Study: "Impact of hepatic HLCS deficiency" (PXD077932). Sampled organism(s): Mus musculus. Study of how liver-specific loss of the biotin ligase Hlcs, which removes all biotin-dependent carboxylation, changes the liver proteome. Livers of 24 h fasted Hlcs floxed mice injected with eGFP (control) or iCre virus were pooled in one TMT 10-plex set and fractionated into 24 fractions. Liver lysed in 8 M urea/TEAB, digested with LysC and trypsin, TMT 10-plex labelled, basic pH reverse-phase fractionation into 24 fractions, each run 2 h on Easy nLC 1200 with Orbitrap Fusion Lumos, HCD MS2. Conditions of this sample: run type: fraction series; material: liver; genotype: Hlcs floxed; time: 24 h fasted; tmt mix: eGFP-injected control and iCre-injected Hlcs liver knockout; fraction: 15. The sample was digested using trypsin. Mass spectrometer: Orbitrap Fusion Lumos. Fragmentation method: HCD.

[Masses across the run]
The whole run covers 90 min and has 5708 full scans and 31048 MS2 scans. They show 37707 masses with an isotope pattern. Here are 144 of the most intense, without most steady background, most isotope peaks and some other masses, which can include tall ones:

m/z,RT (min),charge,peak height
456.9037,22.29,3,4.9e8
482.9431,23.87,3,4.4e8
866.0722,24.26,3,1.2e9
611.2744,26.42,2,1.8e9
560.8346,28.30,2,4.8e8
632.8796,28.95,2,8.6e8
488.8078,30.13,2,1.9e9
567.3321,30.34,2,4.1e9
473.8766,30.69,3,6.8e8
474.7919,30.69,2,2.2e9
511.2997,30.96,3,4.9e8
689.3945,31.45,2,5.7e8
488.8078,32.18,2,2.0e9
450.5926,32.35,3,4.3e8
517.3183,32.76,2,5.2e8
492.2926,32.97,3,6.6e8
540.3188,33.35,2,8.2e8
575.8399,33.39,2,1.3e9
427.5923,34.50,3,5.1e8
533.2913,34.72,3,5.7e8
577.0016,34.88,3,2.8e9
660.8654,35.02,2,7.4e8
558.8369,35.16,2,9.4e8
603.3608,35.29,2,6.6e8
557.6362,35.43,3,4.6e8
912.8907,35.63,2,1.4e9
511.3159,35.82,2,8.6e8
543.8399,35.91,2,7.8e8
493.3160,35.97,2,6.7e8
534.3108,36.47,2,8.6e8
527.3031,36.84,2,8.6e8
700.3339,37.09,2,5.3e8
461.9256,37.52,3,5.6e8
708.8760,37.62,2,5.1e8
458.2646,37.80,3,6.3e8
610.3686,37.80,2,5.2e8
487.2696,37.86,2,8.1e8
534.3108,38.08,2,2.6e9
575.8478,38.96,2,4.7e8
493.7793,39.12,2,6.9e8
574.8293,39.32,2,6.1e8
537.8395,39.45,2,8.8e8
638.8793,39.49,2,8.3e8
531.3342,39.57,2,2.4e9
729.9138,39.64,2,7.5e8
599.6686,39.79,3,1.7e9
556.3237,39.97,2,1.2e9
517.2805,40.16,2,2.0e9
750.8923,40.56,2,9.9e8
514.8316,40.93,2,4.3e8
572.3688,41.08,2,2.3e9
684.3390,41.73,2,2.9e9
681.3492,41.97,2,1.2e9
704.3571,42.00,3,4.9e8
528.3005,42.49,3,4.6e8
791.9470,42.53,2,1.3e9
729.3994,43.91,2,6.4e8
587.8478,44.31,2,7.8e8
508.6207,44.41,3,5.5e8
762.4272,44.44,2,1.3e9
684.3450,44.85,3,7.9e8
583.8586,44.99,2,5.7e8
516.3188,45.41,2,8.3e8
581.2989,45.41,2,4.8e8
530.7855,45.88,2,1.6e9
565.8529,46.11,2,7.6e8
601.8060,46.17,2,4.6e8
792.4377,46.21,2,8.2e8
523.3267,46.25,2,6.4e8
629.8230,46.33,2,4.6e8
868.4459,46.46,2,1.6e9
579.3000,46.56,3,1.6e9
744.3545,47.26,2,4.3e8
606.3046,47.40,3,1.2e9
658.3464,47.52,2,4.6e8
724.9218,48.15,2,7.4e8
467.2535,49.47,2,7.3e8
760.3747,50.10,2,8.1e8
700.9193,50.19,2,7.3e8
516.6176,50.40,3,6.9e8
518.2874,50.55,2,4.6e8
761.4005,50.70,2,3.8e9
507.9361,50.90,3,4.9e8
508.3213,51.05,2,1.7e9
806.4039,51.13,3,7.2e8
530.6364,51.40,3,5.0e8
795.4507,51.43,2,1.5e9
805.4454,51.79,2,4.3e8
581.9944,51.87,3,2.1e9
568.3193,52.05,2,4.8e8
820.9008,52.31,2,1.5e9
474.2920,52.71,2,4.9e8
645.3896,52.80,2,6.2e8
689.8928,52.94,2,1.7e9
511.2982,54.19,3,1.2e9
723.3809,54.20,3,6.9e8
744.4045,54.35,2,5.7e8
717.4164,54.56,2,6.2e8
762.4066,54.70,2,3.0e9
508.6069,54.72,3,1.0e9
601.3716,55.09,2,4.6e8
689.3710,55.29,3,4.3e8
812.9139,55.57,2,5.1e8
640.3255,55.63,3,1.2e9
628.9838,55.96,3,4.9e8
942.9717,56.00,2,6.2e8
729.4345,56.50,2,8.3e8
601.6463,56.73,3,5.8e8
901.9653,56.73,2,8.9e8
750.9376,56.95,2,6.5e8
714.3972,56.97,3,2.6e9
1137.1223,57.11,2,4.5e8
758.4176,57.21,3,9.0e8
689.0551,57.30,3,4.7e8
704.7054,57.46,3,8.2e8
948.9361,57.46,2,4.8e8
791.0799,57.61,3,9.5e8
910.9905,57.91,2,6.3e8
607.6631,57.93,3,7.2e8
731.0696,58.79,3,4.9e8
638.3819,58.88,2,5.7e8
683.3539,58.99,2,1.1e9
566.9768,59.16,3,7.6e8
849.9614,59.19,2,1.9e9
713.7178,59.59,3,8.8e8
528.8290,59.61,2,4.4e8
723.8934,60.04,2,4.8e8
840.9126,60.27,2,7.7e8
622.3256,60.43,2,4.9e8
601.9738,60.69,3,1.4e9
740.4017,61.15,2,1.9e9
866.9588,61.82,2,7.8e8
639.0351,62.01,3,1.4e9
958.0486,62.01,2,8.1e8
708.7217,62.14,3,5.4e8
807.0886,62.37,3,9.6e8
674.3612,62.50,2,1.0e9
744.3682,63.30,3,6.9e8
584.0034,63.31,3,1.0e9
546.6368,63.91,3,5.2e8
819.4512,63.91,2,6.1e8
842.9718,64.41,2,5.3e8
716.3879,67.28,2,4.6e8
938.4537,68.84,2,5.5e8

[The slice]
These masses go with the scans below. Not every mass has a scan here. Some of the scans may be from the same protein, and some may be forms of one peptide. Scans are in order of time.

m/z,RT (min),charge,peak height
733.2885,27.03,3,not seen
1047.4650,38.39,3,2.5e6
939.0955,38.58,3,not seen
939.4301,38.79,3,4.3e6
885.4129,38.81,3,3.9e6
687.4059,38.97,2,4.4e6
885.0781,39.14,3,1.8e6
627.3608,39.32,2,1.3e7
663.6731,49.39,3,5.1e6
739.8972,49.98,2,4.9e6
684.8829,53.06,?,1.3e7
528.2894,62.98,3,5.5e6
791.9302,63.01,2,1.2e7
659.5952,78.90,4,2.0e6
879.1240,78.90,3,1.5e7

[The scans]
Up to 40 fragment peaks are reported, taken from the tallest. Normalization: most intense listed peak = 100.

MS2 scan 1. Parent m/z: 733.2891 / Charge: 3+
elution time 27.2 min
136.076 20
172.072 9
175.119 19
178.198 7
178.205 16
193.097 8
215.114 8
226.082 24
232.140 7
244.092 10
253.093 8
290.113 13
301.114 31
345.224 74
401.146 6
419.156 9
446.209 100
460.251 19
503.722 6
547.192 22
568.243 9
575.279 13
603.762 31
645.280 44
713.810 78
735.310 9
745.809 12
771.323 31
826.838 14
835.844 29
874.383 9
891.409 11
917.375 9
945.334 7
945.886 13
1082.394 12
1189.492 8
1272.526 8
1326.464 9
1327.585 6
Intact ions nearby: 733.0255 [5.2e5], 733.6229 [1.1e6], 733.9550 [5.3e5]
Interpreted peaks: {"175.119": "y1 +R", "232.140": "y2 +G", "345.224": "y3 +I", "460.251": "y4 +D", "575.279": "y5 +D", "891.409": "y7 +C[Carbamidomethyl]R", "446.209": "y7^2", "503.722": "y8^2 +D", "568.243": "y9^2 +E", "603.762": "y10^2 +A", "745.809": "y12^2 +HM[Oxidation]", "244.092": "b2 +[Acetyl]-SN", "301.114": "b3 +G", "215.114": "y2-NH3", "874.383": "y7-NH3", "1189.492": "y10-NH3", "713.810": "y12-CH4SO^2", "226.082": "b2-H2O", "172.072": "int. NG", "253.093": "int. DH", "547.192": "int. DC[Carbamidomethyl]RD", "136.076": "immonium Y"}
Match: [Acetyl]-SNGYEDHM[Oxidation]AEDC[Carbamidomethyl]RDDIGR
Confidence: 0.99

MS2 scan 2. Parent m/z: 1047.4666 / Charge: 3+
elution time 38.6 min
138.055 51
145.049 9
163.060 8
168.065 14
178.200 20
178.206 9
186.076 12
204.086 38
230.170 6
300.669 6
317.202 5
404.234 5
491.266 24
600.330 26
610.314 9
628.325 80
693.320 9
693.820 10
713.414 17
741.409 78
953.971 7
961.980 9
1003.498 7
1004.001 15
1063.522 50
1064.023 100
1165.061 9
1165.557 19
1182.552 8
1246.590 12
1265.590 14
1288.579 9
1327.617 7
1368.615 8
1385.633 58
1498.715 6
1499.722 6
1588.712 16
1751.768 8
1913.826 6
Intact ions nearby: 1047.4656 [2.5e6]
Interpreted peaks: {"1182.552": "y11", "317.202": "b1 +[TMT6plex]-S", "404.234": "b2 +S", "491.266": "b3 +S", "628.325": "b4 +H", "741.409": "b5 +L", "610.314": "b4-H2O", "600.330": "a4", "713.414": "a5", "138.055": "HexNAc fragment oxonium", "168.065": "HexNAc-2H2O oxonium", "186.076": "HexNAc-H2O oxonium", "204.086": "HexNAc oxonium", "961.980": "Y0^2", "1063.522": "Y1^2", "1165.061": "Y2^2", "230.170": "cleaved tag", "1064.023": "Y1^2 13C", "1165.557": "Y2^2 13C"}
Match: [TMT6plex]-SSSHLPPSSYFN[Glycan:HexNAc2Hex5]ASGR via the M+1 peak
Confidence: 0.90

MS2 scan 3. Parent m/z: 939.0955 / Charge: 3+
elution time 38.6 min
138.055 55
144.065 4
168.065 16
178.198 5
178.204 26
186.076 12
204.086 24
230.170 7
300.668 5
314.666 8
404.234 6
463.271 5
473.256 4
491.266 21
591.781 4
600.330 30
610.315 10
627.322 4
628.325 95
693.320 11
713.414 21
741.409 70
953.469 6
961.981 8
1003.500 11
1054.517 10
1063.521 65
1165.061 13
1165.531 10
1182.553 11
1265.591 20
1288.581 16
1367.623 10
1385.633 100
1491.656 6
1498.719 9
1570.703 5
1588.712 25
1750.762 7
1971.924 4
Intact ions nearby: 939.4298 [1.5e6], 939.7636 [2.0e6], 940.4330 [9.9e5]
Interpreted peaks: {"1182.553": "y11", "591.781": "y11^2", "404.234": "b2 +[TMT6plex]-SS", "491.266": "b3 +S", "628.325": "b4 +H", "314.666": "b4^2", "741.409": "b5 +L", "1165.531": "y11-NH3", "473.256": "b3-H2O", "610.315": "b4-H2O", "463.271": "a3", "600.330": "a4", "713.414": "a5", "138.055": "HexNAc fragment oxonium", "144.065": "HexNAc fragment oxonium", "168.065": "HexNAc-2H2O oxonium", "186.076": "HexNAc-H2O oxonium", "204.086": "HexNAc oxonium", "961.981": "Y0^2", "1063.521": "Y1^2", "1165.061": "Y2^2", "230.170": "cleaved tag"}
Match: [TMT6plex]-SSSHLPPSSYFN[Glycan:HexNAc2Hex3]ASGR
Confidence: 0.90

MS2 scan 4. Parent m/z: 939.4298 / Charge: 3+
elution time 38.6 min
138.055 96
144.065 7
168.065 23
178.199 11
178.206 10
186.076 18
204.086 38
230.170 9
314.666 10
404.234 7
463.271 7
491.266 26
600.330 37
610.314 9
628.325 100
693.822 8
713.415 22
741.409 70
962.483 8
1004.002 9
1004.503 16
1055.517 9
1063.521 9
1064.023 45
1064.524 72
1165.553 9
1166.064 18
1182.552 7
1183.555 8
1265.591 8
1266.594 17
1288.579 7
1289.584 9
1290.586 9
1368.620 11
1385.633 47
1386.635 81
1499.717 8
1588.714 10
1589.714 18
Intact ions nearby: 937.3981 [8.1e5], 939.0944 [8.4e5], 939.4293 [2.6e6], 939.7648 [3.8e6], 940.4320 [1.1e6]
Interpreted peaks: no ion series assigned
Match: no reliable match

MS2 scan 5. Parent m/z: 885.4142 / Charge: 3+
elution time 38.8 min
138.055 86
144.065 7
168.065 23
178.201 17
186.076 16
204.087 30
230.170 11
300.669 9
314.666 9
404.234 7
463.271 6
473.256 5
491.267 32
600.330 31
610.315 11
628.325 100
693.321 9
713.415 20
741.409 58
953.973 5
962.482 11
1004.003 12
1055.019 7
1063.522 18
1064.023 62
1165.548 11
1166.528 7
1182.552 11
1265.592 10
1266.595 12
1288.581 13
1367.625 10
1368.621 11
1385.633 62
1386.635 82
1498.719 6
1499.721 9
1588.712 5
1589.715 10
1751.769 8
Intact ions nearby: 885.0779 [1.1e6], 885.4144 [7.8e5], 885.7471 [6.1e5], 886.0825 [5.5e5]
Interpreted peaks: no ion series assigned
Match: no peptide assigned

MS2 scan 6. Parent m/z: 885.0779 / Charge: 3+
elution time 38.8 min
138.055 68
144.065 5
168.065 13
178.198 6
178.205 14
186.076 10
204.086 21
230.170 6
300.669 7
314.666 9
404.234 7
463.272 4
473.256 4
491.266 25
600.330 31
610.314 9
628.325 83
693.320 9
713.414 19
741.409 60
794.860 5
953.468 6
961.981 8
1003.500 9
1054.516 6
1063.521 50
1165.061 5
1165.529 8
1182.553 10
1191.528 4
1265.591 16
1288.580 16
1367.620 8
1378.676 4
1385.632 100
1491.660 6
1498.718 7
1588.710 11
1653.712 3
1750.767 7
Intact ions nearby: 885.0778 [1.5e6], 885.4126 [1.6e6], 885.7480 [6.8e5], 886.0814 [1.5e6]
Interpreted peaks: {"1182.553": "y11", "404.234": "b2 +[TMT6plex]-SS", "491.266": "b3 +S", "628.325": "b4 +H", "314.666": "b4^2", "741.409": "b5 +L", "1165.529": "y11-NH3", "473.256": "b3-H2O", "610.314": "b4-H2O", "463.272": "a3", "600.330": "a4", "713.414": "a5", "138.055": "HexNAc fragment oxonium", "144.065": "HexNAc fragment oxonium", "168.065": "HexNAc-2H2O oxonium", "186.076": "HexNAc-H2O oxonium", "204.086": "HexNAc oxonium", "961.981": "Y0^2", "1063.521": "Y1^2", "1165.061": "Y2^2", "230.170": "cleaved tag"}
Match: [TMT6plex]-SSSHLPPSSYFN[Glycan:HexNAc2Hex2]ASGR
Confidence: 0.90

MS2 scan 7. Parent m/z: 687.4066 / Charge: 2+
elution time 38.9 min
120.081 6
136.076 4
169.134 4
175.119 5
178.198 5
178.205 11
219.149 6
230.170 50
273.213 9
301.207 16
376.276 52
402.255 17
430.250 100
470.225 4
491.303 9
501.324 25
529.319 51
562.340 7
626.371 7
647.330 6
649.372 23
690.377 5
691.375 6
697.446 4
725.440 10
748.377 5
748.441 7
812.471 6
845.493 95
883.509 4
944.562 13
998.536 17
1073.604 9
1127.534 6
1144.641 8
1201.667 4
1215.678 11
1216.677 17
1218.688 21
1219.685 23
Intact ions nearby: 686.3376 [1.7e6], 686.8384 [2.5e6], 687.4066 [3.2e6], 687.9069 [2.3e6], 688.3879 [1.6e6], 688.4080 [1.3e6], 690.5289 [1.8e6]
Interpreted peaks: {"376.276": "y1 +K[TMT6plex]", "491.303": "y2 +D", "562.340": "y3 +A", "649.372": "y4 +S", "748.441": "y5 +V", "845.493": "y6 +P", "944.562": "y7 +V", "1073.604": "y8 +E", "301.207": "b1 +[TMT6plex]-A", "430.250": "b2 +E", "529.319": "b3 +V", "626.371": "b4 +P", "725.440": "b5 +V", "812.471": "b6 +S", "883.509": "b7 +A", "998.536": "b8 +D", "273.213": "a1", "402.255": "a2", "501.324": "a3", "697.446": "a5", "470.225": "int. PVSAD", "230.170": "cleaved tag"}
Match: [TMT6plex]-AEVPVSADK[TMT6plex]
Confidence: 0.99

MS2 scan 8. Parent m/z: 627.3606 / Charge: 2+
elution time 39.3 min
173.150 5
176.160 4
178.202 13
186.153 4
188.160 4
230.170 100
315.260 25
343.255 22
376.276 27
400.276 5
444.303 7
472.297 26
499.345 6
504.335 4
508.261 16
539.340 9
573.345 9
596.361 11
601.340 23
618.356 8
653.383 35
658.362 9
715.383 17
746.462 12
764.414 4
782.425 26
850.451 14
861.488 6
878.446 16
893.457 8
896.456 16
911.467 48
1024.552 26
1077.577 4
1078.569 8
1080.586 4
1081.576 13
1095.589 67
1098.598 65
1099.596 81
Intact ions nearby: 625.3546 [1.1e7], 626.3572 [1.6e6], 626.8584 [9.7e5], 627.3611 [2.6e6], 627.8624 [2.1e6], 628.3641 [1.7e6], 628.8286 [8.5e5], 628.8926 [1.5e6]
Interpreted peaks: {"376.276": "y1 +K[TMT6plex]", "539.340": "y2 +Y", "596.361": "y3 +G", "653.383": "y4 +G", "782.425": "y5 +E", "911.467": "y6 +E", "343.255": "b1 +[TMT6plex]-I", "472.297": "b2 +E", "601.340": "b3 +E", "658.362": "b4 +G", "715.383": "b5 +G", "878.446": "b6 +Y", "764.414": "y5-H2O", "893.457": "y6-H2O", "315.260": "a1", "444.303": "a2", "573.345": "a3", "850.451": "a6", "618.356": "precursor-H2O^2", "230.170": "cleaved tag"}
Match: [TMT6plex]-IEEGGYK[TMT6plex]
Confidence: 0.99

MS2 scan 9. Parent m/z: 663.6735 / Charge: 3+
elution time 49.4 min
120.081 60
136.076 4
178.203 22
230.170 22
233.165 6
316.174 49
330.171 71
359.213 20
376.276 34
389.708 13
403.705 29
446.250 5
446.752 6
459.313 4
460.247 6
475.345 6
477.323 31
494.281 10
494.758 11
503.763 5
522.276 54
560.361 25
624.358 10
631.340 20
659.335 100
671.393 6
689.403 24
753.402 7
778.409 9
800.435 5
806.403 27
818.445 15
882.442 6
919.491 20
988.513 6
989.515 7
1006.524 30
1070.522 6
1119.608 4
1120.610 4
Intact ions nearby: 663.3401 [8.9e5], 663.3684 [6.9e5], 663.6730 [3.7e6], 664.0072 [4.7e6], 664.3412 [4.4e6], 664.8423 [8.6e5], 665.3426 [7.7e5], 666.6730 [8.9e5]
Interpreted peaks: {"376.276": "y1 +K[TMT6plex]", "477.323": "y2 +T", "624.358": "y3 +M[Oxidation]", "753.402": "y4 +E", "882.442": "y5 +E", "1070.522": "y7 +ST", "359.213": "b1 +[TMT6plex]-E", "522.276": "b2 +Y", "659.335": "b3 +H", "330.171": "b3^2", "806.403": "b4 +F", "403.705": "b4^2", "919.491": "b5 +I", "460.247": "b5^2", "1006.524": "b6 +S", "503.763": "b6^2", "459.313": "y2-H2O", "560.361": "y3-CH4SO", "689.403": "y4-CH4SO", "818.445": "y5-CH4SO", "1119.608": "y8-CH4SO", "988.513": "b6-H2O", "494.758": "b6-H2O^2", "494.281": "a2", "631.340": "a3", "778.409": "a4", "120.081": "immonium F", "136.076": "immonium Y", "230.170": "cleaved tag", "989.515": "b6-H2O 13C", "1120.610": "y8-CH4SO 13C"}
Match: [TMT6plex]-EYHFISTEEM[Oxidation]TK[TMT6plex]
Confidence: 0.99

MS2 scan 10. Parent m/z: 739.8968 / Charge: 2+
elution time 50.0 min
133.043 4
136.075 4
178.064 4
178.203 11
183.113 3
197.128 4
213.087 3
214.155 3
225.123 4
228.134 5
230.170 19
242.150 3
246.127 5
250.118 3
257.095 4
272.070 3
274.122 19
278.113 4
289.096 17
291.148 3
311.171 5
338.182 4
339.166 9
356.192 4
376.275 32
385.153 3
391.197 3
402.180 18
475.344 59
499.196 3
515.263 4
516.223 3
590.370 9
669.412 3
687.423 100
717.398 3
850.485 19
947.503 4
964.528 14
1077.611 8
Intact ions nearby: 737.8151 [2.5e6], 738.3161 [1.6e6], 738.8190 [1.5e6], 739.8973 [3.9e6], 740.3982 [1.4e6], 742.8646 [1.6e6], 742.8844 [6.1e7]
Interpreted peaks: {"376.275": "y1 +K[TMT6plex]", "475.344": "y2 +V", "590.370": "y3 +D", "687.423": "y4 +P", "850.485": "y5 +Y", "964.528": "y6 +N", "1077.611": "y7 +L", "274.122": "b2 +LC[Carbamidomethyl]", "402.180": "b3 +Q", "515.263": "b4 +L", "669.412": "y4-H2O", "947.503": "y6-NH3", "385.153": "b3-NH3", "246.127": "a2", "213.087": "int. PD", "214.155": "int. QL-CO", "228.134": "int. LN", "242.150": "int. QL", "250.118": "int. NY-CO", "278.113": "int. NY", "289.096": "int. C[Carbamidomethyl]Q", "356.192": "int. QLN", "391.197": "int. LNY", "516.223": "int. C[Carbamidomethyl]QLN", "133.043": "immonium C(cam)", "136.075": "immonium Y", "230.170": "cleaved tag"}
Match: LC[Carbamidomethyl]QLNYPDVK[TMT6plex]
Confidence: 0.99

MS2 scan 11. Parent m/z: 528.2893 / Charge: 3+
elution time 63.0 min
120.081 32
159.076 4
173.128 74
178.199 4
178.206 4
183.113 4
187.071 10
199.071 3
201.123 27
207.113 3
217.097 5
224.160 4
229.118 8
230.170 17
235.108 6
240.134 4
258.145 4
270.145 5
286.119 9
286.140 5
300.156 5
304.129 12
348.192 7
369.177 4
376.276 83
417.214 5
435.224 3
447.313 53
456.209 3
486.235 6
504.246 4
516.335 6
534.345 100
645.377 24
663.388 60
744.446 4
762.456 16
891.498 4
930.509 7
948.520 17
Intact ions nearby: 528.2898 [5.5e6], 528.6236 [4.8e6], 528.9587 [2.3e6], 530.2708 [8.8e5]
Interpreted peaks: {"376.276": "y1 +K[TMT6plex]", "447.313": "y2 +A", "224.160": "y2^2", "534.345": "y3 +S", "663.388": "y4 +E", "762.456": "y5 +V", "891.498": "y6 +E", "948.520": "y7 +G", "201.123": "b2 +SL", "348.192": "b3 +F", "435.224": "b4 +S", "516.335": "y3-H2O", "645.377": "y4-H2O", "744.446": "y5-H2O", "930.509": "y7-H2O", "183.113": "b2-H2O", "417.214": "b4-H2O", "504.246": "b5-H2O", "173.128": "a2", "159.076": "int. SA", "187.071": "int. GE", "207.113": "int. FS-CO", "217.097": "int. FS-H2O", "229.118": "int. EV", "235.108": "int. FS", "240.134": "int. SIG-H2O", "258.145": "int. SIG", "286.140": "int. GEV", "300.156": "int. IGE", "120.081": "immonium F", "230.170": "cleaved tag"}
Match: SLFSSIGEVESAK[TMT6plex]
Confidence: 0.99

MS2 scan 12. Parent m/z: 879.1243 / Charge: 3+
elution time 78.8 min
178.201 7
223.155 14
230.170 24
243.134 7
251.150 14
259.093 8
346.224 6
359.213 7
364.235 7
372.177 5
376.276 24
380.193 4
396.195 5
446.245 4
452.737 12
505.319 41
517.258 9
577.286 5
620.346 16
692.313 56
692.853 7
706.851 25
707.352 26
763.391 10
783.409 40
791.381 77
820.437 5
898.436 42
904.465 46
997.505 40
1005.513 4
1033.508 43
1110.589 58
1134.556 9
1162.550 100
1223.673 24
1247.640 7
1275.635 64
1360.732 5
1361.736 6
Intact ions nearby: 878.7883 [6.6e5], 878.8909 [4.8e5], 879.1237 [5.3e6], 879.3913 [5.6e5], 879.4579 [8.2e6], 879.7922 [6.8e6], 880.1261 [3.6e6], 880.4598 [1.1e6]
Interpreted peaks: {"376.276": "y1 +K[TMT6plex]", "505.319": "y2 +E", "620.346": "y3 +D", "783.409": "y4 +Y", "898.436": "y5 +D", "997.505": "y6 +V", "1110.589": "y7 +L", "1223.673": "y8 +I", "1360.732": "y9 +H", "359.213": "b1 +[TMT6plex]-E", "446.245": "b2 +S", "577.286": "b3 +M", "692.313": "b4 +D", "791.381": "b5 +V", "904.465": "b6 +L", "1033.508": "b7 +E", "1162.550": "b8 +E", "1275.635": "b9 +L", "706.851": "b10^2 +H", "763.391": "b11^2 +I", "1005.513": "a7", "1134.556": "a8", "1247.640": "a9", "223.155": "int. LH-CO", "243.134": "int. LE", "251.150": "int. LH", "259.093": "int. EE", "364.235": "int. LHI", "372.177": "int. LEE", "380.193": "int. ELH", "230.170": "cleaved tag", "707.352": "b10^2 13C", "1361.736": "y9 13C"}
Match: [TMT6plex]-ESMDVLEELHILVDYDEK[TMT6plex]
Confidence: 0.99

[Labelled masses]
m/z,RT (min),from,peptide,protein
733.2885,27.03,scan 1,[Acetyl]-SNGYEDHM[Oxidation]AEDC[Carbamidomethyl]RDDIGR,Elavl1
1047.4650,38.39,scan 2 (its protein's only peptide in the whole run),[TMT6plex]-SSSHLPPSSYFN[Glycan:HexNAc2Hex5]ASGR via the M+1 peak,Tpp1 (rests on one peptide)
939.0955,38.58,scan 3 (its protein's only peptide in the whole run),[TMT6plex]-SSSHLPPSSYFN[Glycan:HexNAc2Hex3]ASGR,Tpp1 (rests on one peptide)
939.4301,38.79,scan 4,not assigned,-
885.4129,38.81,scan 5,not assigned,-
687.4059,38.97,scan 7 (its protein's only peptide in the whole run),[TMT6plex]-AEVPVSADK[TMT6plex],Angel2 (rests on one peptide)
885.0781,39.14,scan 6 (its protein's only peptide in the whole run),[TMT6plex]-SSSHLPPSSYFN[Glycan:HexNAc2Hex2]ASGR,Tpp1 (rests on one peptide)
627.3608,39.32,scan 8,[TMT6plex]-IEEGGYK[TMT6plex],Nudt12
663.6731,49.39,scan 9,[TMT6plex]-EYHFISTEEM[Oxidation]TK[TMT6plex],Mpp1
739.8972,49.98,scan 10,LC[Carbamidomethyl]QLNYPDVK[TMT6plex],Nudt12
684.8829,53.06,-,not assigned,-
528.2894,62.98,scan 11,SLFSSIGEVESAK[TMT6plex],Elavl1
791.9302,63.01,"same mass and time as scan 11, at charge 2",SLFSSIGEVESAK[TMT6plex],Elavl1
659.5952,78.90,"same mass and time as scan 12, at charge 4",[TMT6plex]-ESMDVLEELHILVDYDEK[TMT6plex],Hpd
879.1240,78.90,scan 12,[TMT6plex]-ESMDVLEELHILVDYDEK[TMT6plex],Hpd

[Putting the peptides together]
- Scans 1 and 11: 2 peptides of ELAV-like protein 1 (Elavl1, P70372). These scans cover residues 2-19 and 38-50 of its 326 residues.
- Scans 8 and 10: 2 peptides of NAD-capped RNA hydrolase NUDT12 (Nudt12, Q9DCN1). These scans cover residues 176-185 and 293-299 of its 462 residues.